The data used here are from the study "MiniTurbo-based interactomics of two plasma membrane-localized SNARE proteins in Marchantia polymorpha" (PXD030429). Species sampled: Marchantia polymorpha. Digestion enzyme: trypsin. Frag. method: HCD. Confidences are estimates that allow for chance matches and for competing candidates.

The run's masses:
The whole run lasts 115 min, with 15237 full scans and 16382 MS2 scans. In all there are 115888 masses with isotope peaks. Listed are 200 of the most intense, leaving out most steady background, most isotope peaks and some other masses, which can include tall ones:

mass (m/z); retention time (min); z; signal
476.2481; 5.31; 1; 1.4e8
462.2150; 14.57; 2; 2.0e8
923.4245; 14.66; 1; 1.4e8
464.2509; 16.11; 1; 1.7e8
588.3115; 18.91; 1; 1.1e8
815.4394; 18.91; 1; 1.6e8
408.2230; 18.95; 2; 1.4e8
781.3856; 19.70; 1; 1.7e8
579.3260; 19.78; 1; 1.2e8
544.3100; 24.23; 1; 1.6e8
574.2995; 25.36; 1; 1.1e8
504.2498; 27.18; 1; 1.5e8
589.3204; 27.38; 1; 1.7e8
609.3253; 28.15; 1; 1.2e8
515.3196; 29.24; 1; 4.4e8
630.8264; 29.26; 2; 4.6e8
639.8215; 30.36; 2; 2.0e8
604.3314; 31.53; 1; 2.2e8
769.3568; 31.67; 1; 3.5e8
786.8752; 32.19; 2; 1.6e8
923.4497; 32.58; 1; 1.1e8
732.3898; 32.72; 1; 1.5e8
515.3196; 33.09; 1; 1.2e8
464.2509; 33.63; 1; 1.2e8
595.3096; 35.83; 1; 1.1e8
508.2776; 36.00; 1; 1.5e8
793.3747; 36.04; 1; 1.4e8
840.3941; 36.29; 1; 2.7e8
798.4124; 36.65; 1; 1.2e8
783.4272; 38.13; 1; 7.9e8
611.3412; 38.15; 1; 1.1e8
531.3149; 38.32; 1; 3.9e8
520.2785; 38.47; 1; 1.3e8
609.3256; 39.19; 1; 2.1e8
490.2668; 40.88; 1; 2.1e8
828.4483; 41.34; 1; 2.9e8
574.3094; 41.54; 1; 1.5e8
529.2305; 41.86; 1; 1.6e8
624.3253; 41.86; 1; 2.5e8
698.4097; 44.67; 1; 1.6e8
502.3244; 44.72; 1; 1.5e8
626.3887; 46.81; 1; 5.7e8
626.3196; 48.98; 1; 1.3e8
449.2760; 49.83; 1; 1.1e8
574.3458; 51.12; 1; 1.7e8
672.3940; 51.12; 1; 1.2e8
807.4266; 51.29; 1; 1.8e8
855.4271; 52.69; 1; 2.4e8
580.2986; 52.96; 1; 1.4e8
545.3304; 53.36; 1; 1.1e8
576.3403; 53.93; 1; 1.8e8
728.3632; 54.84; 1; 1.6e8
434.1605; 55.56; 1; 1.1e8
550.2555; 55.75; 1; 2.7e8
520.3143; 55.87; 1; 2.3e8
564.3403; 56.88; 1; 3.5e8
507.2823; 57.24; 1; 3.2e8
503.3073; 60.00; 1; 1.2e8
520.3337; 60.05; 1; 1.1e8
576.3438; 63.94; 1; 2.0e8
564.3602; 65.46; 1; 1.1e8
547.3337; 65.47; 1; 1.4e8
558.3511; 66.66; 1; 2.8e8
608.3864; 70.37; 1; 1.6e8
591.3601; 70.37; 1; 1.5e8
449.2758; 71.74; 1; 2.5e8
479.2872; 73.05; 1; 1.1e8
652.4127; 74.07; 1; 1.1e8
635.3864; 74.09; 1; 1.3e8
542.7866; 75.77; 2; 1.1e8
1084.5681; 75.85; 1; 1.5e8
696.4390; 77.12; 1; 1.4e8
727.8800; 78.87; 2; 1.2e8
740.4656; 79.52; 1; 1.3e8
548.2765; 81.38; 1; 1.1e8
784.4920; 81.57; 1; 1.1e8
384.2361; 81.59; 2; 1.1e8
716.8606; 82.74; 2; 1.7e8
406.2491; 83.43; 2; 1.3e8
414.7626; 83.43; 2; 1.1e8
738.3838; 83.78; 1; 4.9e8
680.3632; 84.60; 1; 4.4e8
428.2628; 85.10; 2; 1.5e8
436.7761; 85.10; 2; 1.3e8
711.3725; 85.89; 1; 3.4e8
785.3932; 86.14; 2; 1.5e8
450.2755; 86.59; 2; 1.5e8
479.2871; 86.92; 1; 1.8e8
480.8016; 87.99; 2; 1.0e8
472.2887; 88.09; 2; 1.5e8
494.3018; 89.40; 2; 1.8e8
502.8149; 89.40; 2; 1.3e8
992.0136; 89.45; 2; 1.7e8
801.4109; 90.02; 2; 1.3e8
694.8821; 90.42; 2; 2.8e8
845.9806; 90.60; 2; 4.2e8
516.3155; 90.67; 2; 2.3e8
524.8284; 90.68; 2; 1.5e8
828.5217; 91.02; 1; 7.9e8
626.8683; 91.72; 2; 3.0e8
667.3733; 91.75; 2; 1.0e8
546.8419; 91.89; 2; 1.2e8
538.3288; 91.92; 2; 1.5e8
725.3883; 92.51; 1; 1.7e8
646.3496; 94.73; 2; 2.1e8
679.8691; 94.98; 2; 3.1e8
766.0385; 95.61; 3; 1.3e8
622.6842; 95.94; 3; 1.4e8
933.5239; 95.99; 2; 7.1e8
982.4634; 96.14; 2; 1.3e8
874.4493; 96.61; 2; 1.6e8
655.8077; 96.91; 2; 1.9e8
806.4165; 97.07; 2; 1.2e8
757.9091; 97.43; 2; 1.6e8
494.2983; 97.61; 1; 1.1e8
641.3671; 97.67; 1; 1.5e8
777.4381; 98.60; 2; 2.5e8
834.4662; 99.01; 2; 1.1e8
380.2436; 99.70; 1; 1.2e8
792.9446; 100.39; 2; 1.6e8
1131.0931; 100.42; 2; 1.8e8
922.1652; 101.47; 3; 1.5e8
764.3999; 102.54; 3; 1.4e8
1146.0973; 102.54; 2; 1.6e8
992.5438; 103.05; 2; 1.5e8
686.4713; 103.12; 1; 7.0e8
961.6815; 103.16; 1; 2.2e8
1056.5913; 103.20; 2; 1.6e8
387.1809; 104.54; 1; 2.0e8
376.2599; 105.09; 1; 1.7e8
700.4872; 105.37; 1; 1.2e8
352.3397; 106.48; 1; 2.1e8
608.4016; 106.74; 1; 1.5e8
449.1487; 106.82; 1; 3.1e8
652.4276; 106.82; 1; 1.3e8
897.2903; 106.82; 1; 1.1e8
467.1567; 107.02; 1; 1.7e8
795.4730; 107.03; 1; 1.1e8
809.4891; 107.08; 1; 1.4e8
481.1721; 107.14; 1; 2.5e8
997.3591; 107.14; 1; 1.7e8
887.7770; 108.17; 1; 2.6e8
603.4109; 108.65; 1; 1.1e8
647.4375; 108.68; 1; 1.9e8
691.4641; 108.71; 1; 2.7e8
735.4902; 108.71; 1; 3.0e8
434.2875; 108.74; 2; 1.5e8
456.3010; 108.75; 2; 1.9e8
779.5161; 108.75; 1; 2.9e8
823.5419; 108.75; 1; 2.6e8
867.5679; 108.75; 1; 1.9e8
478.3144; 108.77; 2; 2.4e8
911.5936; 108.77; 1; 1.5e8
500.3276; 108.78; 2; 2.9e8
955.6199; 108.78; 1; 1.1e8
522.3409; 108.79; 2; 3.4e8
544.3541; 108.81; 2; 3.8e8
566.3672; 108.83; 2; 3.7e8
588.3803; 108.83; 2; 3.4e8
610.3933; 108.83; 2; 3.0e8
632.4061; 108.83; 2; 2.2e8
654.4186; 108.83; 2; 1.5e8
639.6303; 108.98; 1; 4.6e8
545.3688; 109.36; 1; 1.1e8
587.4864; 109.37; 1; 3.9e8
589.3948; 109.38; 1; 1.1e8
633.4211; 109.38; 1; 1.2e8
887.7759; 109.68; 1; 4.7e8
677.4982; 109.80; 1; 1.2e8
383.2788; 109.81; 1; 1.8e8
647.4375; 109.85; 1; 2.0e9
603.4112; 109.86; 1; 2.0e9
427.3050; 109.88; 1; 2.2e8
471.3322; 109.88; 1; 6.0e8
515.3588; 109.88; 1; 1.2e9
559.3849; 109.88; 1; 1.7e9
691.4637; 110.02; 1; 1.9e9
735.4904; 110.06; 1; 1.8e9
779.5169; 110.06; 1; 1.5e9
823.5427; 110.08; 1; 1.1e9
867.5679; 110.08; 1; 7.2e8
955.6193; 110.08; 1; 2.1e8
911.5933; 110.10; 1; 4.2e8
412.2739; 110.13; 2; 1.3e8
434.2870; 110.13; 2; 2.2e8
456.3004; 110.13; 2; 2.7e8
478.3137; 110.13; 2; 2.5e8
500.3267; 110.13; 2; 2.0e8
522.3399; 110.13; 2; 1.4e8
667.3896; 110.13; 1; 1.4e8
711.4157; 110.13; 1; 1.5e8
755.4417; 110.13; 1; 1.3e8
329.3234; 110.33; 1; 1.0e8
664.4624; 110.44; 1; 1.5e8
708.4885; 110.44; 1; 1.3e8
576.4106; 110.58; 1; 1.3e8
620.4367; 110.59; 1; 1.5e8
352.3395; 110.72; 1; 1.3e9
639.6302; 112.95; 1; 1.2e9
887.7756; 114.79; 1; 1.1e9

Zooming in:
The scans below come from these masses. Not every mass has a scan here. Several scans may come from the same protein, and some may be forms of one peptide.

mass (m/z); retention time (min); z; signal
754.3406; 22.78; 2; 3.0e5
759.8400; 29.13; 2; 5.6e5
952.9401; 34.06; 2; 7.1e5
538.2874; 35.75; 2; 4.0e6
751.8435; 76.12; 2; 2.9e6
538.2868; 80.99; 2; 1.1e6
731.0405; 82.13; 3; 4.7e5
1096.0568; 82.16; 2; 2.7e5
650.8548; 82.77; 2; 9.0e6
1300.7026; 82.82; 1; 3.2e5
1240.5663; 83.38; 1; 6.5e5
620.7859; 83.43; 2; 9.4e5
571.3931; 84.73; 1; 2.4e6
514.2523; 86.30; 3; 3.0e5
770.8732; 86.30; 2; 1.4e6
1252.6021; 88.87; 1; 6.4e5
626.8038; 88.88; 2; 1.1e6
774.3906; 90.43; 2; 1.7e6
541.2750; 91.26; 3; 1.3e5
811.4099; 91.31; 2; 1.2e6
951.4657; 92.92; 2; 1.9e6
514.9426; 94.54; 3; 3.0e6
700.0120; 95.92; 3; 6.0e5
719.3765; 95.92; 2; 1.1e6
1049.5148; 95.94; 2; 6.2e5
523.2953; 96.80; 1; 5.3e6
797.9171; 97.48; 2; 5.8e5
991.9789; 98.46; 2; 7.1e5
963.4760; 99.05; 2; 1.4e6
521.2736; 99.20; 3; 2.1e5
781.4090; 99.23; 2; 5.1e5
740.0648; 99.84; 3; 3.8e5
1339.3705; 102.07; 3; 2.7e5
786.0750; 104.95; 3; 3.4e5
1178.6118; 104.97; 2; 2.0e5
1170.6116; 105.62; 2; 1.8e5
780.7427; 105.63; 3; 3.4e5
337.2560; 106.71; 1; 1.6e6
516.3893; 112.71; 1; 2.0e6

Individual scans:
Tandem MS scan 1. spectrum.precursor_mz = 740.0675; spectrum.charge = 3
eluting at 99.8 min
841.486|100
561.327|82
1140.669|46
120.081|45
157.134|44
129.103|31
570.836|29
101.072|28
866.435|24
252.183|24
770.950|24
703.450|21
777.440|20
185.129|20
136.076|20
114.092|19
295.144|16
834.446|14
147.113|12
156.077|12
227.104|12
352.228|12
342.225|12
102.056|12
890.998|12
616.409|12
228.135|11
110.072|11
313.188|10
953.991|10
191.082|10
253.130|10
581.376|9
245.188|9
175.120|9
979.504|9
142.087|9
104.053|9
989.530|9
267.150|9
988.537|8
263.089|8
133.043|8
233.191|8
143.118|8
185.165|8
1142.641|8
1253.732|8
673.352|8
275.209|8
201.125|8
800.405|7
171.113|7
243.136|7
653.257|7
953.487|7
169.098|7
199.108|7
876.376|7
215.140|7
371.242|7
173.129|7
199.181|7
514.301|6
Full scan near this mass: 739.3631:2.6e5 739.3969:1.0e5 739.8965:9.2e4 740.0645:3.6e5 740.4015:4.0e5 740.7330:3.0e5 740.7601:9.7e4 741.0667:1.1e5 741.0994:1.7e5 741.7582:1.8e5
Fragment annotation:
| m/z | ion |
|---|---|
| 1140.669 | y11 |
| 157.134 | a2 |
| 129.103 | y1-H2O |
| 570.836 | y11^2 |
| 101.072 | immonium Q |
| 185.129 | b2 |
| 136.076 | immonium Y |
| 147.113 | y1 |
| 102.056 | immonium E |
| 228.135 | internal-GLG |
| 313.188 | b3 |
| 133.043 | immonium C(cam) |
| 275.209 | y2 |
First choice: ALQSC(cam)EYLLPEAEGLGIVKK 0.90
Source protein: Uncharacterized protein (Mp_7g03290, A0AAF6BVP6)

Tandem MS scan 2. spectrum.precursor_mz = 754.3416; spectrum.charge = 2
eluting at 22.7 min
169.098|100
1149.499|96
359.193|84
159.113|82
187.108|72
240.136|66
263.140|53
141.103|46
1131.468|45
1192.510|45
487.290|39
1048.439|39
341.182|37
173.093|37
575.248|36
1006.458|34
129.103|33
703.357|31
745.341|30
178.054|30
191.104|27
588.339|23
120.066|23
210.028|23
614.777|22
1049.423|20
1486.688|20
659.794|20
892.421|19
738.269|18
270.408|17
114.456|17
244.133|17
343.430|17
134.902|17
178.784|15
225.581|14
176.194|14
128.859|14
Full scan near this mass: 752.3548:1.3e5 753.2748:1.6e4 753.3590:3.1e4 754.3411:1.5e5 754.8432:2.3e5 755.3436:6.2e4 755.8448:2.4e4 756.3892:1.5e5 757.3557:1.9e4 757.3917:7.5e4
Fragment annotation:
| m/z | ion |
|---|---|
| 1149.499 | b11 |
| 359.193 | y4 |
| 240.136 | internal-PAA |
| 1048.439 | b10 |
| 341.182 | y4-H2O |
| 173.093 | y2-H2O |
| 575.248 | b11^2 |
| 745.341 | b7 |
| 191.104 | y2 |
| 120.066 | y1 |
| 614.777 | b12-H2O^2 |
| 244.133 | y3-H2O |
First choice: KSVEGEDSTDTPAAT 0.90
Source protein: ADP,ATP carrier protein (AXG93_3491s1200, A0A176VMV4)

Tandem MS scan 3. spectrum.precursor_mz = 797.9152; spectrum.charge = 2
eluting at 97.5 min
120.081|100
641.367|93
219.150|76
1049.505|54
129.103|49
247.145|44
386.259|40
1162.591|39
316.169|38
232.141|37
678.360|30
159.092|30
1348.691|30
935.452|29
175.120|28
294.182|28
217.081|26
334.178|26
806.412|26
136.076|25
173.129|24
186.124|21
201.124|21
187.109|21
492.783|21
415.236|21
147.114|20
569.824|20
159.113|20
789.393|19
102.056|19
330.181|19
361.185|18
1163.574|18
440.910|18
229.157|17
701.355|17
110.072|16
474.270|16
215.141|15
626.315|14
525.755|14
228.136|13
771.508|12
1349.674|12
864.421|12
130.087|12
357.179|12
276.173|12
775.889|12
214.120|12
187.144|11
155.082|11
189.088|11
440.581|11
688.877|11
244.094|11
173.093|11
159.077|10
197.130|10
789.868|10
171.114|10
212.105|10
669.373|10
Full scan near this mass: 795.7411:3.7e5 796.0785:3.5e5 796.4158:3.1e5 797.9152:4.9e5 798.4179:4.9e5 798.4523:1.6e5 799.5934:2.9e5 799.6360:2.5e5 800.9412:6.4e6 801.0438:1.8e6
Fragment annotation:
| m/z | ion |
|---|---|
| 120.081 | immonium F |
| 219.150 | a2 |
| 1049.505 | y9 |
| 247.145 | b2 |
| 1162.591 | y10 |
| 316.169 | b3-H2O |
| 232.141 | y2 |
| 678.360 | y6 |
| 1348.691 | y12 |
| 175.120 | y1 |
| 334.178 | b3 |
| 806.412 | y7 |
| 187.109 | internal-VS |
| 415.236 | b4-H2O |
| 159.113 | internal-VS-CO |
| 102.056 | immonium E |
| 361.185 | y3 |
| 474.270 | y4 |
| 228.136 | internal-LN |
| 357.179 | internal-LNE |
| 244.094 | internal-NE |
First choice: FVSVLNEQGFIEGR 0.99
Source protein: ADP,ATP carrier protein (AXG93_3491s1200, A0A176VMV4)

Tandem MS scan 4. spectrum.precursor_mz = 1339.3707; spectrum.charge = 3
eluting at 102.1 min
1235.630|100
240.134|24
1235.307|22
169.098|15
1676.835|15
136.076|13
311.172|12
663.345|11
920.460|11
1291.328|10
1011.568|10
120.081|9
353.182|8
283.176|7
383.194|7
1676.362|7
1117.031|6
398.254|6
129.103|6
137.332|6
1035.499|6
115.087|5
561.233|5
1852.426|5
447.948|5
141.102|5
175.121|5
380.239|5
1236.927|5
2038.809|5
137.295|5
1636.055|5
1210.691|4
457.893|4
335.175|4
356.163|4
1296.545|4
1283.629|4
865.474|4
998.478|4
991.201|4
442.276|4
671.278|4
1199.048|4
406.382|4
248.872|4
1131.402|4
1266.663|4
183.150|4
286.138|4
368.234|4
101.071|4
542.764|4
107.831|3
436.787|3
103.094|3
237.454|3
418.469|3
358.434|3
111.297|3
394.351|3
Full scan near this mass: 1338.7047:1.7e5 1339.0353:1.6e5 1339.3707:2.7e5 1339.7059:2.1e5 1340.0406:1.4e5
Fragment annotation:
| m/z | ion |
|---|---|
| 240.134 | b3 |
| 136.076 | immonium Y |
| 311.172 | b4 |
| 663.345 | b8 |
| 1291.328 | y37^3 |
| 1011.568 | y9 |
| 353.182 | internal-APPS |
| 283.176 | a4 |
| 1676.362 | y31^2 |
| 1035.499 | b12 |
| 115.087 | a2 |
| 1852.426 | y35^2 |
| 175.121 | y1 |
| 286.138 | internal-PST |
| 101.071 | immonium Q |
First choice: AAPAPPSAPSTSYNATSEVLAHAIEIQEAKPEEAIAILR with an M+2 precursor 0.60
Source protein: PCI domain-containing protein (Mp_1g05550, A0AAF6ALV2), if the peptide is right

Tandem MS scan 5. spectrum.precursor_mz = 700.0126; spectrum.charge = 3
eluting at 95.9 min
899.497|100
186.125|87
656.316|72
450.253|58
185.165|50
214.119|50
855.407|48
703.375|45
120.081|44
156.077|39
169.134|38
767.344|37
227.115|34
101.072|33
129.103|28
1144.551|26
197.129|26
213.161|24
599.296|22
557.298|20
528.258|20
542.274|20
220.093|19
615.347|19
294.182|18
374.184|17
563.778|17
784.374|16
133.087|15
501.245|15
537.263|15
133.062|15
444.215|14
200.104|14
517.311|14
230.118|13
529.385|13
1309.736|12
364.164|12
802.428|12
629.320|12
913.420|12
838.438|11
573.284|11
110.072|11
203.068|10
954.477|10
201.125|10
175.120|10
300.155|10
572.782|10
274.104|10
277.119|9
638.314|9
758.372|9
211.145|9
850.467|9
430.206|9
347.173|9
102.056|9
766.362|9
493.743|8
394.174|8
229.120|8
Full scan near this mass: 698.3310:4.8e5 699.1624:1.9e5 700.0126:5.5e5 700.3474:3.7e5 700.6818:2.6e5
Fragment annotation:
| m/z | ion |
|---|---|
| 186.125 | a2 |
| 656.316 | y7 |
| 214.119 | b2 |
| 855.407 | y9 |
| 120.081 | immonium F |
| 156.077 | y1 |
| 767.344 | y8-NH3 |
| 227.115 | y2 |
| 101.072 | immonium Q |
| 1144.551 | b11 |
| 599.296 | y6 |
| 528.258 | b10-H2O^2 |
| 542.274 | y5 |
| 374.184 | y3 |
| 563.778 | b11-H2O^2 |
| 784.374 | y8 |
| 537.263 | b10^2 |
| 200.104 | internal-AQ |
| 629.320 | b6 |
| 573.284 | b11^2 iso1 |
| 110.072 | immonium H |
| 203.068 | internal-DS |
| 954.477 | y10 |
| 201.125 | internal-VE-CO |
| 300.155 | y6^2 |
| 572.782 | b11^2 |
| 274.104 | internal-DSA |
| 758.372 | b7 |
| 102.056 | immonium E |
| 493.743 | b9^2 |
| 229.120 | internal-VE |
First choice: NVESKAELDSAVAQGGPAFAH 0.99
Source protein: Thioredoxin domain-containing protein (AXG93_17s1020, A0A176VHX6)

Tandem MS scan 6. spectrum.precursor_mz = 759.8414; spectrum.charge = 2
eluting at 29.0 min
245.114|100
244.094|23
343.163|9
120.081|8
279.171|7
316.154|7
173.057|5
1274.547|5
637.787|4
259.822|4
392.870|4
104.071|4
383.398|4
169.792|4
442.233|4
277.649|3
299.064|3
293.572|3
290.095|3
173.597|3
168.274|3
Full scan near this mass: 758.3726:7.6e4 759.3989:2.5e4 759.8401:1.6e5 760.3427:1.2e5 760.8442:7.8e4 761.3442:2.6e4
Fragment annotation:
| m/z | ion |
|---|---|
| 245.114 | y2 |
| 244.094 | b3 |
| 343.163 | b4 |
| 316.154 | y3 |
| 173.057 | b2 |
| 637.787 | b13^2 |
| 442.233 | b5 |
First choice: DGAVVDKM(ox)EGANAPE 0.90
Source protein: Thioredoxin domain-containing protein (AXG93_17s1020, A0A176VHX6)

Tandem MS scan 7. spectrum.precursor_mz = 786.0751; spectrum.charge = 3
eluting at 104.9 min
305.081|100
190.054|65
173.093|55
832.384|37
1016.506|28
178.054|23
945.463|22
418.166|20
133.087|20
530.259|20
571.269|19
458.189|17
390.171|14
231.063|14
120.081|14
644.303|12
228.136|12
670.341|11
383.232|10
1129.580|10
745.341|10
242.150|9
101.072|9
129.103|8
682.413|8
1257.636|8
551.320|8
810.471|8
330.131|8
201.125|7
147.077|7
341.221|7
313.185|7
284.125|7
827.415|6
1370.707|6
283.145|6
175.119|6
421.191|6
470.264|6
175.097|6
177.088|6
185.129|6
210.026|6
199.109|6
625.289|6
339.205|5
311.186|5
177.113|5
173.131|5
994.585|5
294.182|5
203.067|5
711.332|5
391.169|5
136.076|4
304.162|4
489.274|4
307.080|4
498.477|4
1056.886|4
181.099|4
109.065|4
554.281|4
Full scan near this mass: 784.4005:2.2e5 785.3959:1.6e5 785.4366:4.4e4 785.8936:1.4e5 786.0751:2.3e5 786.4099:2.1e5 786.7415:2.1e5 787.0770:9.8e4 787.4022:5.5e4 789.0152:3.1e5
Fragment annotation:
| m/z | ion |
|---|---|
| 305.081 | b2 |
| 190.054 | b1 |
| 832.384 | y7 |
| 1016.506 | y9 |
| 945.463 | y8 |
| 418.166 | b3 |
| 530.259 | y4 |
| 390.171 | a3 |
| 644.303 | y5 |
| 383.232 | internal-PTLA |
| 1129.580 | y10 |
| 745.341 | y6 |
| 242.150 | internal-LQ |
| 101.072 | immonium Q |
| 1257.636 | y11 |
| 201.125 | internal-LS |
| 341.221 | internal-VLQ |
| 313.185 | internal-QLA |
| 1370.707 | y12 |
| 175.119 | y1 |
| 470.264 | internal-PTLAS |
| 185.129 | internal-LA |
| 199.109 | internal-PT |
| 173.131 | internal-LS-CO |
| 711.332 | b6-H2O |
| 304.162 | y2 |
| 181.099 | internal-PT-H2O |
First choice: (ac)-M(ox)DLPTLASVLQLALSTNPEER 0.99
Source protein: Importin N-terminal domain-containing protein (AXG93_2018s1160, A0A176WD03)

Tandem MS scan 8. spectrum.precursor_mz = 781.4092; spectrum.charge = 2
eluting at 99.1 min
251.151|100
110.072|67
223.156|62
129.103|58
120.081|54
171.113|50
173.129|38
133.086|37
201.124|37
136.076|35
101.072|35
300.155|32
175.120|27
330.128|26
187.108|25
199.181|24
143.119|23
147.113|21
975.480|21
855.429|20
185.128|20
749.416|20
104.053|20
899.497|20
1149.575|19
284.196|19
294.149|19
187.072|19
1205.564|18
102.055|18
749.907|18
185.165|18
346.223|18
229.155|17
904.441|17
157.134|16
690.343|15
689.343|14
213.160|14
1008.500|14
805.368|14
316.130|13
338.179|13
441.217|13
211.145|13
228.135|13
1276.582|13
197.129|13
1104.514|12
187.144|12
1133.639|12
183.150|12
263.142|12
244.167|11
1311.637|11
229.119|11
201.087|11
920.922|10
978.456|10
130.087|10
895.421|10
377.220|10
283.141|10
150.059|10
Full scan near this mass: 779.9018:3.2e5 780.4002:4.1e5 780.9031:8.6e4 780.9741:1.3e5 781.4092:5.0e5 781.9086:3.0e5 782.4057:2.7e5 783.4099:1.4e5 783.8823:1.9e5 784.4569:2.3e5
Fragment annotation:
| m/z | ion |
|---|---|
| 251.151 | b2 |
| 110.072 | immonium H |
| 223.156 | a2 |
| 129.103 | y1-H2O |
| 120.081 | immonium F |
| 147.113 | y1 |
| 104.053 | immonium M |
| 294.149 | y2 |
| 102.055 | immonium E |
| 346.223 | b3-H2O |
| 441.217 | y3 |
| 130.087 | y1-NH3 |
| 895.421 | b8 |
| 377.220 | y3-CH4SO |
First choice: HLINSSENILFM(ox)K 0.99
Source protein: Thioredoxin domain-containing protein (AXG93_17s1020, A0A176VHX6)

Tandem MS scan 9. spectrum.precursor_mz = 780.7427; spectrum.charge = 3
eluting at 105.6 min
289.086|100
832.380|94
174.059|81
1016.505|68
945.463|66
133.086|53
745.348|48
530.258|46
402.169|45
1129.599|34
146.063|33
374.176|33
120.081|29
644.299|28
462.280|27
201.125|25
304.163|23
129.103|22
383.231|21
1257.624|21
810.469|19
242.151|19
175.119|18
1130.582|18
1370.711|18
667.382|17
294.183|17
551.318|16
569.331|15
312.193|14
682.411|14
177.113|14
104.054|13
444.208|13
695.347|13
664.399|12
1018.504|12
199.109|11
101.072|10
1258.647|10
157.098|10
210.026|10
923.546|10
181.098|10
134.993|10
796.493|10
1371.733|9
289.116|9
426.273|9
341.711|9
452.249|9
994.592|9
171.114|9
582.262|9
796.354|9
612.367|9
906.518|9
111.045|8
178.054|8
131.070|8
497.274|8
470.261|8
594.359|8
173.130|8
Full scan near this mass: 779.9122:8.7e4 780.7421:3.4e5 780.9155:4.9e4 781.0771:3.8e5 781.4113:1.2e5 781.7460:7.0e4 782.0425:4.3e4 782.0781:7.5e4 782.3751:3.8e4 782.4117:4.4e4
Compared with scan 7, this peptide measures about 16.00 Da lighter. The peaks in common include scan 7's y1, y2, y4, y5, y6, y7, y8 and y9. Moved by the same mass: scan 7's b1 to 174.059, b2 to 289.086, b3 to 402.169.
Fragment annotation:
| m/z | ion |
|---|---|
| 289.086 | b2 |
| 832.380 | y7 |
| 174.059 | b1 |
| 1016.505 | y9 |
| 945.463 | y8 |
| 745.348 | y6 |
| 530.258 | y4 |
| 402.169 | b3 |
| 146.063 | a1 |
| 374.176 | a3 |
| 644.299 | y5 |
| 201.125 | internal-LS |
| 304.163 | y2 |
| 383.231 | internal-PTLA |
| 242.151 | internal-LQ |
| 175.119 | y1 |
| 294.183 | internal-LPT-H2O |
| 569.331 | internal-PTLASV |
| 312.193 | internal-LPT |
| 104.054 | immonium M |
| 695.347 | b6-H2O |
| 199.109 | internal-PT |
| 101.072 | immonium Q |
| 181.098 | internal-PT-H2O |
| 426.273 | internal-LQLA |
| 171.114 | internal-PT-CO |
| 582.262 | b5-H2O |
| 470.261 | internal-PTLAS |
| 173.130 | internal-LS-CO |
First choice: (ac)-MDLPTLASVLQLALSTNPEER 0.99
Source protein: Importin N-terminal domain-containing protein (AXG93_2018s1160, A0A176WD03)

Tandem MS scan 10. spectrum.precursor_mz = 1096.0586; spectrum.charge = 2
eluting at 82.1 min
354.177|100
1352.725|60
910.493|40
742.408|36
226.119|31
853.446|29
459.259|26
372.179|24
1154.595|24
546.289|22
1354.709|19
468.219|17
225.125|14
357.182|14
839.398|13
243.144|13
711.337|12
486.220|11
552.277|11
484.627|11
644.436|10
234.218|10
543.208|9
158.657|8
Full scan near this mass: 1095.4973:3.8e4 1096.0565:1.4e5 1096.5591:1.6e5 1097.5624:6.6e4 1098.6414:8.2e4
Fragment annotation:
| m/z | ion |
|---|---|
| 354.177 | internal-PQQ |
| 1352.725 | y13 |
| 910.493 | y9 |
| 742.408 | y7 |
| 226.119 | internal-PQ |
| 853.446 | y16^2 |
| 459.259 | y4 |
| 372.179 | b3 |
| 546.289 | y5 |
| 468.219 | internal-NPQQ |
| 225.125 | b2-H2O |
| 839.398 | b7 |
| 711.337 | b6 |
| 486.220 | b4 |
| 552.277 | internal-PQQPT |
First choice: (ac)-SLENPQQPTPFPAPVSPQSK 0.90
Source protein: PCI domain-containing protein (Mp_1g05550, A0AAF6ALV2)

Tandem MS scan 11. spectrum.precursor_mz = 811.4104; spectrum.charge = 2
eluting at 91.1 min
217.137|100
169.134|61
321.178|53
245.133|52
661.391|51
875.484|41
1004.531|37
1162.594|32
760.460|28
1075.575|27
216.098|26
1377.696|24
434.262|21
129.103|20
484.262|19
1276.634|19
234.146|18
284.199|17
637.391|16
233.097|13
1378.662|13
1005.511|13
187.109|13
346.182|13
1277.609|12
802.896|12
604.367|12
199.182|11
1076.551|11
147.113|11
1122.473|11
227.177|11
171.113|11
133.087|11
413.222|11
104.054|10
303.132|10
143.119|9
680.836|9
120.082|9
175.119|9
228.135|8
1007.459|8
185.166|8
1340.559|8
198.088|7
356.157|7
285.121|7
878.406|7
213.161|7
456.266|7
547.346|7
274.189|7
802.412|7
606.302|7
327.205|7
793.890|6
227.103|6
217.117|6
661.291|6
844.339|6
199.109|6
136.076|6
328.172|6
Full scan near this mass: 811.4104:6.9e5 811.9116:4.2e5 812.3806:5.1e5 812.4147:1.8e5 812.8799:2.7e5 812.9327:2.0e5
Fragment annotation:
| m/z | ion |
|---|---|
| 217.137 | a2 |
| 321.178 | y3 |
| 245.133 | b2 |
| 661.391 | y7 |
| 875.484 | y9 |
| 1004.531 | y10 |
| 1162.594 | y12 |
| 760.460 | y8 |
| 1075.575 | y11 |
| 216.098 | internal-TN |
| 1377.696 | y14 |
| 434.262 | y4 |
| 129.103 | y1-H2O |
| 1276.634 | y13 |
| 234.146 | y2 |
| 233.097 | internal-MT |
| 346.182 | b3 |
| 802.896 | parent-NH3^2 |
| 604.367 | y6 |
| 199.182 | internal-LI-CO |
| 147.113 | y1 |
| 227.177 | internal-LI |
| 104.054 | immonium M |
| 303.132 | internal-TNS |
| 680.836 | y14-NH3^2 |
| 228.135 | internal-GGL |
| 198.088 | internal-TN-H2O |
| 285.121 | internal-TNS-H2O |
| 547.346 | y5 |
| 802.412 | parent-H2O^2 |
| 327.205 | internal-VGGL |
| 217.117 | y2-NH3 |
| 328.172 | b3-H2O |
First choice: IMTNSAEDVGGLISSK 0.99
Source protein: PCI domain-containing protein (Mp_1g05550, A0AAF6ALV2)
Probably mixed in: GILAM(ox)DESNATC(cam)GLR (2+), giving b2 171.113, y1 175.119, b3 284.199, y5 606.302, y9 1007.459, y12 1340.559

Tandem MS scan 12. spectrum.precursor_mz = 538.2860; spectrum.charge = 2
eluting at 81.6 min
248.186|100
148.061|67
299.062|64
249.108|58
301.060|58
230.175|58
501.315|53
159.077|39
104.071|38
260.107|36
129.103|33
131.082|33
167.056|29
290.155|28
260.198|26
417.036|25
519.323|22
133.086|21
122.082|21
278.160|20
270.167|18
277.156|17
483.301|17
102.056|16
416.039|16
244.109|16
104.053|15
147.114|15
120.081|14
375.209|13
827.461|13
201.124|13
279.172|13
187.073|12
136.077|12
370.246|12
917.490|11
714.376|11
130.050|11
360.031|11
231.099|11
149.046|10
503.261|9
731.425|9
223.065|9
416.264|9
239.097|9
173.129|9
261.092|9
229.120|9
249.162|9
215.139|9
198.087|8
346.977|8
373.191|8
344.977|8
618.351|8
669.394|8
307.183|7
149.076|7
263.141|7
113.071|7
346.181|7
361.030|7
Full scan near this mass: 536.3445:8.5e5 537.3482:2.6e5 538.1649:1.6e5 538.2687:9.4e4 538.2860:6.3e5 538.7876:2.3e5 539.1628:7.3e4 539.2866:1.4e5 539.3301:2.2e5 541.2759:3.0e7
Fragment annotation:
| m/z | ion |
|---|---|
| 148.061 | y1 |
| 249.108 | y2 |
| 159.077 | b2 |
| 131.082 | a2 |
| 102.056 | immonium E |
| 827.461 | b9 |
| 370.246 | internal-LKGA |
| 917.490 | y9 |
| 714.376 | b8 |
| 130.050 | y1-H2O |
| 231.099 | y2-H2O |
| 731.425 | y7 |
| 198.087 | b3-H2O |
| 618.351 | y6 |
First choice: ASGELKGALTE 0.99
Source protein: Thioredoxin domain-containing protein (AXG93_17s1020, A0A176VHX6)

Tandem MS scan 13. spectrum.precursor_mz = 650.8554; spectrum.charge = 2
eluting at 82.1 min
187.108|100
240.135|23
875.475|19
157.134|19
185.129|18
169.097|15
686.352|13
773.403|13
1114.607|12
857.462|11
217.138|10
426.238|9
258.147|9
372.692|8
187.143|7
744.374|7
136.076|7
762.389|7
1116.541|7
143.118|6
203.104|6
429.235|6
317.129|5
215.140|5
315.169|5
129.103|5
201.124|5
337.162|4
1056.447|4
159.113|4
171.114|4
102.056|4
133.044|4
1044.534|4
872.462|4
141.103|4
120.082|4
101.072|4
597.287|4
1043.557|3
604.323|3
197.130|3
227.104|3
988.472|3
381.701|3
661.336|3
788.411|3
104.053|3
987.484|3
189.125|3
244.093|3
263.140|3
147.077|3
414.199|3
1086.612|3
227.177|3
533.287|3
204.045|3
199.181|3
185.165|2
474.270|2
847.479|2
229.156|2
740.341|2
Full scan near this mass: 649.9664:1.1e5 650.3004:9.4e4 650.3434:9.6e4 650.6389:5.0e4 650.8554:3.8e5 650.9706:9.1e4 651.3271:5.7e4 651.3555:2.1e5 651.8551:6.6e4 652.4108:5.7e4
Fragment annotation:
| m/z | ion |
|---|---|
| 187.108 | y2 |
| 240.135 | y3-H2O |
| 875.475 | b10 |
| 169.097 | y2-H2O |
| 1114.607 | b13 |
| 857.462 | b10-H2O |
| 426.238 | y5 |
| 258.147 | y3 |
| 372.692 | b9-H2O^2 |
| 187.143 | internal-TI-CO |
| 744.374 | b9-H2O |
| 762.389 | b9 |
| 143.118 | internal-VA-CO |
| 429.235 | b10-H2O^2 |
| 215.140 | internal-TI |
| 337.162 | b4 |
| 171.114 | internal-VA |
| 1043.557 | b12 |
| 604.323 | b7 |
| 197.130 | internal-PV |
| 381.701 | b9^2 |
| 661.336 | b8 |
| 1086.612 | a13 |
| 533.287 | b6 |
| 847.479 | a10 |
First choice: HAGAPVAGTIPAAPA 0.99
Source protein: Thioredoxin domain-containing protein (AXG93_17s1020, A0A176VHX6)

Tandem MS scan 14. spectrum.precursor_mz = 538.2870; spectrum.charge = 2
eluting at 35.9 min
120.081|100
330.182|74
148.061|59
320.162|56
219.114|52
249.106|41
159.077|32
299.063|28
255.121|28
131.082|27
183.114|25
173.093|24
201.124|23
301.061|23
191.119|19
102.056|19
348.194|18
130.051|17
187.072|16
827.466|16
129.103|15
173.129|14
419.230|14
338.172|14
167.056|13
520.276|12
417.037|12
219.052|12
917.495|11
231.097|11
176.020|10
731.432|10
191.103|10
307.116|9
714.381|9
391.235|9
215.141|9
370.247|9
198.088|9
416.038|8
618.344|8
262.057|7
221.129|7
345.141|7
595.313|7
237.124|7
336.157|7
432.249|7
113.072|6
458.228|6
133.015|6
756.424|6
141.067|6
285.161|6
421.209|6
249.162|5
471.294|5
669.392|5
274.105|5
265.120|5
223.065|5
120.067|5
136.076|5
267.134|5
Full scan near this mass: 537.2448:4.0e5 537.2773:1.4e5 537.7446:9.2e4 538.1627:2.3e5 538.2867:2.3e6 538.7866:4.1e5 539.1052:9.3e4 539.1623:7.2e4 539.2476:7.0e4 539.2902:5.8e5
The same precursor as scan 12, but 46 min earlier. Recurring here: that scan's b2, b8, b9, y1, y2, y6, y7 and y9.
Fragment annotation:
| m/z | ion |
|---|---|
| 148.061 | y1 |
| 249.106 | y2 |
| 159.077 | b2 |
| 131.082 | a2 |
| 102.056 | immonium E |
| 130.051 | y1-H2O |
| 827.466 | b9 |
| 917.495 | y9 |
| 231.097 | y2-H2O |
| 731.432 | y7 |
| 714.381 | b8 |
| 370.247 | internal-LKGA |
| 198.088 | b3-H2O |
| 618.344 | y6 |
| 345.141 | b4 |
| 458.228 | b5 |
| 141.067 | b2-H2O |
| 274.105 | internal-SGE |
First choice: ASGELKGALTE 0.99
Source protein: Thioredoxin domain-containing protein (AXG93_17s1020, A0A176VHX6)

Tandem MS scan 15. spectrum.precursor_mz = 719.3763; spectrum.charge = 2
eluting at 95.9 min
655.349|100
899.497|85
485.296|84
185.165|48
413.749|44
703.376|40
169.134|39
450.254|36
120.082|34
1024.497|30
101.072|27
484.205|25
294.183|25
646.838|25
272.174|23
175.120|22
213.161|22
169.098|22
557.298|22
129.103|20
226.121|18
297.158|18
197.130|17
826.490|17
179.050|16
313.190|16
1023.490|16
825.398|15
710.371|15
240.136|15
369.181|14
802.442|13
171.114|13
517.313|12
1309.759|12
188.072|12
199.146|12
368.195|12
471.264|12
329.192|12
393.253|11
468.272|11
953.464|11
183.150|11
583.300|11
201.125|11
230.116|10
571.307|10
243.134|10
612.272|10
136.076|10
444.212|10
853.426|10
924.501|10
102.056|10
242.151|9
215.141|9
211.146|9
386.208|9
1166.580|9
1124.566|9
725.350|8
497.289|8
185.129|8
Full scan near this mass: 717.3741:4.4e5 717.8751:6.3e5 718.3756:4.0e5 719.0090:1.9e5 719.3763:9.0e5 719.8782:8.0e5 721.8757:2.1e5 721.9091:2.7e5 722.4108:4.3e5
Fragment annotation:
| m/z | ion |
|---|---|
| 655.349 | y12^2 |
| 485.296 | y4 |
| 413.749 | y7^2 |
| 101.072 | a2 |
| 484.205 | internal-PAAED |
| 646.838 | y12-NH3^2 |
| 272.174 | y2 |
| 175.120 | y1 |
| 226.121 | b3 |
| 297.158 | b4 |
| 826.490 | y7 |
| 710.371 | parent-H2O^2 |
| 240.136 | internal-APA |
| 369.181 | internal-PAAE |
| 368.195 | b5 |
| 471.264 | y8^2 |
| 468.272 | y4-NH3 |
| 953.464 | b10 |
| 583.300 | y5-NH3 |
| 571.307 | y10^2 |
| 612.272 | b7 |
| 924.501 | y8-NH3 |
| 102.056 | immonium E |
| 1166.580 | b12 |
| 1124.566 | y10-NH3 |
| 725.350 | b8 |
First choice: GAPAAEDLIDGRPR 0.99
Source protein: ZFPL1-like U-box domain-containing protein (AXG93_2415s1100, A0A176VVY9)

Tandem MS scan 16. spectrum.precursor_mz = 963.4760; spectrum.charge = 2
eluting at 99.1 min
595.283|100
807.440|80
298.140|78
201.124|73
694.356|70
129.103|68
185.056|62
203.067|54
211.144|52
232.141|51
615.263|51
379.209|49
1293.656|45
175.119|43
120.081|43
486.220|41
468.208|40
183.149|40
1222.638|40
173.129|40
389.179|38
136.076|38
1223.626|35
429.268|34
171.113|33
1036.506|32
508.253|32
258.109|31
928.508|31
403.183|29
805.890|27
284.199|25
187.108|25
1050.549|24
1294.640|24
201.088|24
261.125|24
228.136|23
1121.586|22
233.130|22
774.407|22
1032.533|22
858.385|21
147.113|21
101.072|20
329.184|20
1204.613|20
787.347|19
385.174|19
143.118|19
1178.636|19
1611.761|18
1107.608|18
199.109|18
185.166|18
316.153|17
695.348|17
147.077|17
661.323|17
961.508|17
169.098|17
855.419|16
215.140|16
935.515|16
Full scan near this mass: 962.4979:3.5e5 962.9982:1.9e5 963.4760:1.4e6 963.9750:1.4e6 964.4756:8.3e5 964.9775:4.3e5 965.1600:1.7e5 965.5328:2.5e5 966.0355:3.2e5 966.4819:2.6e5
Fragment annotation:
| m/z | ion |
|---|---|
| 1293.656 | y12 |
| 175.119 | y1 |
| 120.081 | immonium F |
| 486.220 | b5 |
| 468.208 | b5-H2O |
| 258.109 | b3 |
| 201.088 | b2 |
| 774.407 | y7 |
| 661.323 | y6 |
First choice: AEGVEFGSFDILSNDAVR 0.75
Source protein: Thioredoxin domain-containing protein (AXG93_17s1020, A0A176VHX6), if the peptide is right

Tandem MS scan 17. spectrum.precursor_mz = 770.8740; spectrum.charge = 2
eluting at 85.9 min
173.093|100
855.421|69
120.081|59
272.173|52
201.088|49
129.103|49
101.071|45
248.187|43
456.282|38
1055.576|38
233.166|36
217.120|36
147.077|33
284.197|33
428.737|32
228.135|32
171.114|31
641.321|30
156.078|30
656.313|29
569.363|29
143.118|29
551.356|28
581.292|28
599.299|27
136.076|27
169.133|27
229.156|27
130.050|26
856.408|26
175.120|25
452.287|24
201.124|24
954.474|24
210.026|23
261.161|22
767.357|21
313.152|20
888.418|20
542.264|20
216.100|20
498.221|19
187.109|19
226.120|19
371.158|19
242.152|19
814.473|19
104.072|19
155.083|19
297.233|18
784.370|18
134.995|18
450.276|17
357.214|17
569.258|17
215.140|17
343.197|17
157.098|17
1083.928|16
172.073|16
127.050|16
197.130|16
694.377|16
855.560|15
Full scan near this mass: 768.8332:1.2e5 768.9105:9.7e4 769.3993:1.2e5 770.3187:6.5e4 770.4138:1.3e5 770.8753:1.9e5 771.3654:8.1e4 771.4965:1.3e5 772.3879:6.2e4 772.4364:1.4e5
Against scan 5, the neutral mass is about 557.28 Da lighter. Recurring here: scan 5's y1, y5, y6, y7, y8, y9 and y10. Shifted by that mass: scan 5's b7 to 201.088 (b2 here).
Fragment annotation:
| m/z | ion |
|---|---|
| 173.093 | a2 |
| 855.421 | y9 |
| 120.081 | immonium F |
| 201.088 | b2 |
| 101.071 | immonium Q |
| 156.078 | y1 |
| 656.313 | y7 |
| 599.299 | y6 |
| 954.474 | y10 |
| 767.357 | y8-NH3 |
| 542.264 | y5 |
| 498.221 | b5-H2O |
| 226.120 | internal-GPA |
| 242.152 | internal-AVA |
| 784.370 | y8 |
| 569.258 | b6-H2O |
First choice: AELDSAVAQGGPAFAH 0.99
Source protein: Thioredoxin domain-containing protein (AXG93_17s1020, A0A176VHX6)

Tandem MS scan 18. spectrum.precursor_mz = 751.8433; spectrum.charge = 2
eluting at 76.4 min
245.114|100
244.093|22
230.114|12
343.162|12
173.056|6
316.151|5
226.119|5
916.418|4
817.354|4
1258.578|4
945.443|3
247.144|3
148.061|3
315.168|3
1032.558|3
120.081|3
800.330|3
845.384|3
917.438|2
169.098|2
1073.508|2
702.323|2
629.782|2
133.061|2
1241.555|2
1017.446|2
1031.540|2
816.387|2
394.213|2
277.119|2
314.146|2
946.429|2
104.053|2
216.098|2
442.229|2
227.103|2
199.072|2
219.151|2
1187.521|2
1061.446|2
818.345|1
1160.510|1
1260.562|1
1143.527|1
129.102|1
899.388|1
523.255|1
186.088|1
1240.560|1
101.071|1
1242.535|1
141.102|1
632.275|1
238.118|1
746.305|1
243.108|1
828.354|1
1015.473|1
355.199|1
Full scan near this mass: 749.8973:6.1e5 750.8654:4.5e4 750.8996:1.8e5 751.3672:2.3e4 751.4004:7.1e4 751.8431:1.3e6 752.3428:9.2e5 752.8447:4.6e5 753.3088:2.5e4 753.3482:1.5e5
Compared with scan 6, this peptide measures about 16.00 Da lighter. Shared peaks include that scan's b2, b3, b4, b5, y2 and y3. Shifted by that mass, divided by the ion's charge: scan 6's b13^2 to 629.782.
Fragment annotation:
| m/z | ion |
|---|---|
| 245.114 | y2 |
| 244.093 | b3 |
| 343.162 | b4 |
| 173.056 | b2 |
| 316.151 | y3 |
| 1258.578 | b13 |
| 945.443 | b9 |
| 148.061 | y1 |
| 315.168 | a4 |
| 800.330 | y8-H2O |
| 917.438 | a9 |
| 169.098 | internal-AP |
| 1073.508 | b11 |
| 629.782 | b13^2 |
| 1241.555 | b13-NH3 |
| 816.387 | b8 |
| 314.146 | internal-GANA |
| 946.429 | y9 |
| 104.053 | immonium M |
| 216.098 | a3 |
| 442.229 | b5 |
| 227.103 | y2-H2O |
| 1187.521 | b12 |
| 1061.446 | y10 |
| 818.345 | y8 |
| 1160.510 | y11 |
| 186.088 | internal-AN |
| 1240.560 | b13-H2O |
| 141.102 | internal-AP-CO |
| 243.108 | internal-GAN |
First choice: DGAVVDKMEGANAPE 0.99
Source protein: Thioredoxin domain-containing protein (AXG93_17s1020, A0A176VHX6)

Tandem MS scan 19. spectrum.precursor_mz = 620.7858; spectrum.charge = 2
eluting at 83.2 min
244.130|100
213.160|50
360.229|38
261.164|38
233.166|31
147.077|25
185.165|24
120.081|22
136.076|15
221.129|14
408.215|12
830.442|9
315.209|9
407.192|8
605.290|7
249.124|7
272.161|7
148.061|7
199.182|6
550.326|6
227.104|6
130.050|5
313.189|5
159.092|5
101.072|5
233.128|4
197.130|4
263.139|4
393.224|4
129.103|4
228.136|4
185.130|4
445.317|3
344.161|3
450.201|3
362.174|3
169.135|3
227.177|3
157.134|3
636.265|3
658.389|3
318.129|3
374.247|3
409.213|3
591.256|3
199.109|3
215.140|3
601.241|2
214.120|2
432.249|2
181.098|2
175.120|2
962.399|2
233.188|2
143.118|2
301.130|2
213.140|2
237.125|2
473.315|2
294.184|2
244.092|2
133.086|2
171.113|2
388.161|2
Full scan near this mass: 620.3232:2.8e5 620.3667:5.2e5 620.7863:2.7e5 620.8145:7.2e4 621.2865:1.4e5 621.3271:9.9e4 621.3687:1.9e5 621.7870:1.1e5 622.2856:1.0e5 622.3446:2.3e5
Fragment annotation:
| m/z | ion |
|---|---|
| 244.130 | y2 |
| 147.077 | y1 |
| 120.081 | immonium F |
| 136.076 | immonium Y |
| 221.129 | a2 |
| 407.192 | y3 |
| 605.290 | y5 |
| 249.124 | b2 |
| 227.104 | y2-NH3 |
| 130.050 | y1-NH3 |
| 159.092 | immonium W |
| 101.072 | immonium Q |
| 344.161 | internal-PTY-H2O |
| 450.201 | b4 |
| 362.174 | internal-PTY |
| 388.161 | internal-SNW |
First choice: TFSNWPTYPQ 0.99
Source protein: Thioredoxin domain-containing protein (AXG93_17s1020, A0A176VHX6)

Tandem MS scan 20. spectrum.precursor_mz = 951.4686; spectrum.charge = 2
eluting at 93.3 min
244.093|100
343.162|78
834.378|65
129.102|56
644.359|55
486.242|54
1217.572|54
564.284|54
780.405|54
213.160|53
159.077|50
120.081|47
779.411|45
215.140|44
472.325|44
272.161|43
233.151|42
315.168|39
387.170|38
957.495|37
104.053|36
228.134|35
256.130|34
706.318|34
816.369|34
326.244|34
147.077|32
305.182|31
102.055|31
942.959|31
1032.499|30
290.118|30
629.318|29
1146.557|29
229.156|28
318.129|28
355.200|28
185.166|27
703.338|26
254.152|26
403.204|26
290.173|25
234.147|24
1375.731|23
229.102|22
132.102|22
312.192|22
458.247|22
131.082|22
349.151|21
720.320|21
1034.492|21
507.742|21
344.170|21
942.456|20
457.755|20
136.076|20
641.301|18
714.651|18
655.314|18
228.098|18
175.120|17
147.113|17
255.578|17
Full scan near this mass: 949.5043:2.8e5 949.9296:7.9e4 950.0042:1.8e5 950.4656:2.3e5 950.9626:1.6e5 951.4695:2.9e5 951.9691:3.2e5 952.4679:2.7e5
Relative to scan 18, the neutral mass is about 399.25 Da heavier. Recurring here: that scan's b3 and b4. Moved by the same mass: scan 18's y2 to 644.359 (y6 here), y8 to 1217.572 (y12 here).
Fragment annotation:
| m/z | ion |
|---|---|
| 244.093 | b3 |
| 343.162 | b4 |
| 129.102 | y1-H2O |
| 644.359 | y6 |
| 1217.572 | y12 |
| 780.405 | y15^2 |
| 272.161 | internal-LAS |
| 315.168 | a4 |
| 957.495 | y10 |
| 104.053 | immonium M |
| 228.134 | internal-GAV |
| 305.182 | y3 |
| 102.055 | immonium E |
| 942.959 | parent-NH3^2 |
| 254.152 | internal-LAS-H2O |
| 234.147 | y2 |
| 942.456 | parent-H2O^2 |
| 147.113 | y1 |
First choice: DGAVVDKMEGANAPELASK 0.90
Source protein: Thioredoxin domain-containing protein (AXG93_17s1020, A0A176VHX6)

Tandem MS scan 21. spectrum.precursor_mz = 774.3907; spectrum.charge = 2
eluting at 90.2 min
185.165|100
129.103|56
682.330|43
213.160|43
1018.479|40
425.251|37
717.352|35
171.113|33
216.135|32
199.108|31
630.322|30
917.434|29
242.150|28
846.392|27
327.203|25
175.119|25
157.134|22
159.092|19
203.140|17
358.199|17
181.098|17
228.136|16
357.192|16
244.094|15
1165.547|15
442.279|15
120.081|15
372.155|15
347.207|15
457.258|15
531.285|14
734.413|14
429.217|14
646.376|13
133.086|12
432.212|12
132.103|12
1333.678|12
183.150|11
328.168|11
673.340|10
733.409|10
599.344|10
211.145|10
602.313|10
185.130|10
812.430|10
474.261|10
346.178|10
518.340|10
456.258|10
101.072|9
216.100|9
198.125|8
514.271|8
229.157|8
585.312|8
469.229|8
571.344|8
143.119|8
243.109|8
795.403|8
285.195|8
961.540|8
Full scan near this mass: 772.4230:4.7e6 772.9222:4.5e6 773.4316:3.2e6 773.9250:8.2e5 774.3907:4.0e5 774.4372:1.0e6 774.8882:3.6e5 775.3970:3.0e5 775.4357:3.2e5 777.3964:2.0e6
Fragment annotation:
| m/z | ion |
|---|---|
| 682.330 | y13^2 |
| 1018.479 | y10 |
| 717.352 | y7 |
| 630.322 | y6 |
| 917.434 | y9 |
| 846.392 | y8 |
| 175.119 | y1 |
| 157.134 | a2 |
| 1165.547 | y11 |
| 120.081 | immonium F |
| 347.207 | y3 |
| 328.168 | internal-PTF-H2O |
| 185.130 | b2 |
| 346.178 | internal-PTF |
First choice: ALPTFTAESPADATR 0.99
Source protein: transketolase (AXG93_3340s1130, A0A176VV86)

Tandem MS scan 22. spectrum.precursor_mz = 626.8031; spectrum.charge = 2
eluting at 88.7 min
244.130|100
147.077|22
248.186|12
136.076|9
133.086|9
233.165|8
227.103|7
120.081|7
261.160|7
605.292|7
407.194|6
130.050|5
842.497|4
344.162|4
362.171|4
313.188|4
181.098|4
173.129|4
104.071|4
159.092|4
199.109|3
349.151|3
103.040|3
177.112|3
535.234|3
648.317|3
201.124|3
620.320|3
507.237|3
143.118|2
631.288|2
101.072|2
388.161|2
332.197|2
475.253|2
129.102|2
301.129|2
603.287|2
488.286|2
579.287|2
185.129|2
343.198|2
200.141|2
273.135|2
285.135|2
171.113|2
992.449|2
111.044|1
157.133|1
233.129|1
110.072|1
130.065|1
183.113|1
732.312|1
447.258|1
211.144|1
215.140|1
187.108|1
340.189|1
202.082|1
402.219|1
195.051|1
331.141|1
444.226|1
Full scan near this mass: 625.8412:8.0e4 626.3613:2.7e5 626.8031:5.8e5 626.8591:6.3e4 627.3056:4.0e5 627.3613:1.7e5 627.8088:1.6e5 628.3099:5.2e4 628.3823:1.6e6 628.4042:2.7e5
Fragment annotation:
| m/z | ion |
|---|---|
| 244.130 | y2 |
| 147.077 | y1 |
| 136.076 | immonium Y |
| 233.165 | a2 |
| 227.103 | y2-NH3 |
| 120.081 | immonium F |
| 261.160 | b2 |
| 605.292 | y5 |
| 407.194 | y3 |
| 130.050 | y1-NH3 |
| 344.162 | internal-PTY-H2O |
| 362.171 | internal-PTY |
| 181.098 | internal-PT-H2O |
| 159.092 | immonium W |
| 199.109 | internal-PT |
| 349.151 | internal-FSN |
| 535.234 | internal-FSNW |
| 648.317 | b5 |
| 620.320 | a5 |
| 631.288 | b5-NH3 |
| 101.072 | immonium Q |
| 388.161 | internal-SNW |
| 301.129 | internal-NW |
| 273.135 | internal-NW-CO |
| 171.113 | internal-PT-CO |
| 992.449 | y8 |
| 202.082 | internal-SN |
| 331.141 | internal-FSN-H2O |
| 444.226 | b4-H2O |
First choice: IFSNWPTYPQ 0.99
Source protein: Thioredoxin domain-containing protein (AXG93_17s1020, A0A176VHX6)

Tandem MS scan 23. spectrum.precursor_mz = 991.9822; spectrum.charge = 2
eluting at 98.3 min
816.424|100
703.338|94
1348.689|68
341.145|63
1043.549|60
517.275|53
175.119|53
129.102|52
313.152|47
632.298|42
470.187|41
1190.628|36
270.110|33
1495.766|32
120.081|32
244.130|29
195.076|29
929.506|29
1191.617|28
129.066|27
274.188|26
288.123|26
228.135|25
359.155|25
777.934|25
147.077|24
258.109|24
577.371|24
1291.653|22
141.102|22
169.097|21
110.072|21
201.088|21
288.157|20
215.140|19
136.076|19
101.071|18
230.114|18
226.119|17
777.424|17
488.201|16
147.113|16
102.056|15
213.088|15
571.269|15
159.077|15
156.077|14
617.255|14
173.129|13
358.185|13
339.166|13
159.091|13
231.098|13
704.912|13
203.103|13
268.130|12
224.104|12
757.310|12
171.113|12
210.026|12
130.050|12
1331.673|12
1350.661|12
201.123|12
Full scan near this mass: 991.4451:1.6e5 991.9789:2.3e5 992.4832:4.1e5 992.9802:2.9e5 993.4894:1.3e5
Fragment annotation:
| m/z | ion |
|---|---|
| 816.424 | y7 |
| 703.338 | y6 |
| 1348.689 | y12 |
| 341.145 | b4-H2O |
| 1043.549 | y9 |
| 517.275 | y4 |
| 175.119 | y1 |
| 632.298 | y5 |
| 470.187 | b5-H2O |
| 1190.628 | y10 |
| 270.110 | b3-H2O |
| 1495.766 | y13 |
| 120.081 | immonium F |
| 929.506 | y8 |
| 129.066 | internal-GA |
| 274.188 | y2 |
| 288.123 | b3 |
| 228.135 | internal-NI |
| 359.155 | b4 |
| 258.109 | internal-GAE |
| 1291.653 | y11 |
| 201.088 | internal-AE |
| 101.071 | internal-GA-CO |
| 230.114 | internal-TGA |
| 488.201 | b5 |
| 102.056 | a1 |
| 213.088 | b2-H2O |
| 159.077 | internal-TG |
| 617.255 | b6-H2O |
| 231.098 | b2 |
| 203.103 | a2 |
| 1331.673 | y12-NH3 |
First choice: ETGAEFGTFNILADNEVR 0.90
Source protein: Thioredoxin domain-containing protein (AXG93_17s1020, A0A176VHX6)

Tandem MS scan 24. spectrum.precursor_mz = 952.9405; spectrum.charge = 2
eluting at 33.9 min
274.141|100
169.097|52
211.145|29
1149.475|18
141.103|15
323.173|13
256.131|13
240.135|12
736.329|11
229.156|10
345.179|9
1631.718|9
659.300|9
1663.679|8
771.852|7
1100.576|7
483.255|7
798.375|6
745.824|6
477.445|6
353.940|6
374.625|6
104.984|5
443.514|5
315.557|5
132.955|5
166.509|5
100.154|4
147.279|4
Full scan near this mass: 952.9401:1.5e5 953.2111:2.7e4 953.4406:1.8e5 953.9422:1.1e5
Fragment annotation:
| m/z | ion |
|---|---|
| 274.141 | y3 |
| 169.097 | internal-PA |
| 1149.475 | b11 |
| 141.103 | internal-PA-CO |
| 256.131 | y3-H2O |
| 240.135 | internal-PAA |
| 736.329 | b15-H2O^2 |
| 345.179 | y4 |
| 1631.718 | b17 |
| 659.300 | b13^2 |
| 771.852 | b16-H2O^2 |
| 483.255 | b5-H2O |
First choice: KSVEGEDSTDTPAATAAPAS 0.60
Source protein: ADP,ATP carrier protein (AXG93_3491s1200, A0A176VMV4), if the peptide is right

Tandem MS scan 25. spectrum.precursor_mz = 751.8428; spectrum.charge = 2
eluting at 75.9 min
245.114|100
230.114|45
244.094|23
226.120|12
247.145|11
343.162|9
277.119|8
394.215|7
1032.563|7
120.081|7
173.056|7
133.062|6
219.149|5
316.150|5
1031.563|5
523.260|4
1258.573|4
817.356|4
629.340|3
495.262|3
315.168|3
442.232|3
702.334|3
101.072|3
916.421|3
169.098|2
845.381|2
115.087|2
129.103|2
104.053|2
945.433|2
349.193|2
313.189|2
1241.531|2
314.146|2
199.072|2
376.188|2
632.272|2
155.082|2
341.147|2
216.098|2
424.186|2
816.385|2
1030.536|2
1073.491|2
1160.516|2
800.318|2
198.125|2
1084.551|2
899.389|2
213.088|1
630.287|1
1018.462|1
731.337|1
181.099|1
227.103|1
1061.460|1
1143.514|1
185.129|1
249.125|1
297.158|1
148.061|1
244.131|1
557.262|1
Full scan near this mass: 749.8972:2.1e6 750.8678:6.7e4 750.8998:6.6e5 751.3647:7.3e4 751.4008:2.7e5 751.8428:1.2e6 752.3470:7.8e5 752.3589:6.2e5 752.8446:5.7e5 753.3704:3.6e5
The same precursor as scan 18. The peaks in common include that scan's b9, b11, b13, y1, y2, y3, y10 and y11.
Fragment annotation:
| m/z | ion |
|---|---|
| 245.114 | y2 |
| 244.094 | b3 |
| 343.162 | b4 |
| 173.056 | b2 |
| 316.150 | y3 |
| 1258.573 | b13 |
| 315.168 | a4 |
| 442.232 | b5 |
| 169.098 | internal-AP |
| 104.053 | immonium M |
| 945.433 | b9 |
| 314.146 | internal-GANA |
| 216.098 | a3 |
| 816.385 | b8 |
| 1073.491 | b11 |
| 1160.516 | y11 |
| 800.318 | y8-H2O |
| 227.103 | y2-H2O |
| 1061.460 | y10 |
| 1143.514 | y11-NH3 |
| 148.061 | y1 |
| 244.131 | internal-DK |
| 557.262 | b6 |
First choice: DGAVVDKMEGANAPE 0.99
Source protein: Thioredoxin domain-containing protein (AXG93_17s1020, A0A176VHX6)

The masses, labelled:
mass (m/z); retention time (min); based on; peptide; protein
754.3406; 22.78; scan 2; KSVEGEDSTDTPAAT; ADP,ATP carrier protein (A0A176VMV4)
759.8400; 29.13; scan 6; DGAVVDKM(ox)EGANAPE; Thioredoxin domain-containing protein (A0A176VHX6)
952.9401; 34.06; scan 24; KSVEGEDSTDTPAATAAPAS (uncertain); ADP,ATP carrier protein (A0A176VMV4), if the peptide is right
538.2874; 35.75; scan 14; ASGELKGALTE; Thioredoxin domain-containing protein (A0A176VHX6)
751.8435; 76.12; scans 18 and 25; DGAVVDKMEGANAPE; Thioredoxin domain-containing protein (A0A176VHX6)
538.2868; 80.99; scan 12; ASGELKGALTE; Thioredoxin domain-containing protein (A0A176VHX6)
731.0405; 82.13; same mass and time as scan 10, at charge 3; (ac)-SLENPQQPTPFPAPVSPQSK; PCI domain-containing protein (A0AAF6ALV2)
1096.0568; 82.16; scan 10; (ac)-SLENPQQPTPFPAPVSPQSK; PCI domain-containing protein (A0AAF6ALV2)
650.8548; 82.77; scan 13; HAGAPVAGTIPAAPA; Thioredoxin domain-containing protein (A0A176VHX6)
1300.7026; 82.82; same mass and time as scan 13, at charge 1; HAGAPVAGTIPAAPA; Thioredoxin domain-containing protein (A0A176VHX6)
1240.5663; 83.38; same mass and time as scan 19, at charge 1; TFSNWPTYPQ; Thioredoxin domain-containing protein (A0A176VHX6)
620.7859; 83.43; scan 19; TFSNWPTYPQ; Thioredoxin domain-containing protein (A0A176VHX6)
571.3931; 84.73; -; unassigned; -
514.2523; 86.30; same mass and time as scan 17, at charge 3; AELDSAVAQGGPAFAH; Thioredoxin domain-containing protein (A0A176VHX6)
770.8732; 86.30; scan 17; AELDSAVAQGGPAFAH; Thioredoxin domain-containing protein (A0A176VHX6)
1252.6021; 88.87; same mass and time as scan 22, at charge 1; IFSNWPTYPQ; Thioredoxin domain-containing protein (A0A176VHX6)
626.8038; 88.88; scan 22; IFSNWPTYPQ; Thioredoxin domain-containing protein (A0A176VHX6)
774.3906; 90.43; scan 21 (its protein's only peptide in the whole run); ALPTFTAESPADATR; transketolase (A0A176VV86) (rests on one peptide)
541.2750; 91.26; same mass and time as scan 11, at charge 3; IMTNSAEDVGGLISSK; PCI domain-containing protein (A0AAF6ALV2)
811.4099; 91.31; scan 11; IMTNSAEDVGGLISSK; PCI domain-containing protein (A0AAF6ALV2)
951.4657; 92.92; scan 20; DGAVVDKMEGANAPELASK; Thioredoxin domain-containing protein (A0A176VHX6)
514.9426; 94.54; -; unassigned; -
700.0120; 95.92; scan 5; NVESKAELDSAVAQGGPAFAH; Thioredoxin domain-containing protein (A0A176VHX6)
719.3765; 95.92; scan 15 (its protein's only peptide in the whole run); GAPAAEDLIDGRPR; ZFPL1-like U-box domain-containing protein (A0A176VVY9) (rests on one peptide)
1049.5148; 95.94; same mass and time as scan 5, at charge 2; NVESKAELDSAVAQGGPAFAH; Thioredoxin domain-containing protein (A0A176VHX6)
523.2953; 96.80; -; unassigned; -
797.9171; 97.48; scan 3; FVSVLNEQGFIEGR; ADP,ATP carrier protein (A0A176VMV4)
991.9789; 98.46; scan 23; ETGAEFGTFNILADNEVR; Thioredoxin domain-containing protein (A0A176VHX6)
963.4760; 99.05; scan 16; AEGVEFGSFDILSNDAVR (uncertain); Thioredoxin domain-containing protein (A0A176VHX6), if the peptide is right
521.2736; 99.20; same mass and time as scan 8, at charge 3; HLINSSENILFM(ox)K; Thioredoxin domain-containing protein (A0A176VHX6)
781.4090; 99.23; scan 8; HLINSSENILFM(ox)K; Thioredoxin domain-containing protein (A0A176VHX6)
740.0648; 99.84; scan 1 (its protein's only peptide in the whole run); ALQSC(cam)EYLLPEAEGLGIVKK; Uncharacterized protein (A0AAF6BVP6) (rests on one peptide)
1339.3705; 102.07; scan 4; AAPAPPSAPSTSYNATSEVLAHAIEIQEAKPEEAIAILR with an M+2 precursor (uncertain); PCI domain-containing protein (A0AAF6ALV2), if the peptide is right
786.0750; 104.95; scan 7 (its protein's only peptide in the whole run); (ac)-M(ox)DLPTLASVLQLALSTNPEER; Importin N-terminal domain-containing protein (A0A176WD03) (rests on one peptide)
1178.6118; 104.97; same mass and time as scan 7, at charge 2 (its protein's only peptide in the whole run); (ac)-M(ox)DLPTLASVLQLALSTNPEER; Importin N-terminal domain-containing protein (A0A176WD03) (rests on one peptide)
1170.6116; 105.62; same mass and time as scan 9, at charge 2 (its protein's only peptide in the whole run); (ac)-MDLPTLASVLQLALSTNPEER; Importin N-terminal domain-containing protein (A0A176WD03) (rests on one peptide)
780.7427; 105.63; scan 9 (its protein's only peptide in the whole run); (ac)-MDLPTLASVLQLALSTNPEER; Importin N-terminal domain-containing protein (A0A176WD03) (rests on one peptide)
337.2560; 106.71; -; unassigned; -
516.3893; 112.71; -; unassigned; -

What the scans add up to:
- Scans 2 and 3: 2 peptides of ADP,ATP carrier protein (AXG93_3491s1200, A0A176VMV4). These scans cover residues 653-666 and 697-711 of its 716 residues. Scan 24 may belong here too.
- Scans 5, 6, 8, 12, 13, 14, 17, 18, 19, 20, 22, 23 and 25: 10 peptides of Thioredoxin domain-containing protein (AXG93_17s1020, A0A176VHX6). These scans cover residues 9-29, 85-103, 107-121, 220-229, 331-348, 406-418, 460-469 and 488-498 of its 498 residues. Scan 16 may belong here too.
- Scans 10 and 11: 2 peptides of PCI domain-containing protein (Mp_1g05550, A0AAF6ALV2). These scans cover residues 2-21 and 294-309 of its 458 residues. Scan 4 may belong here too.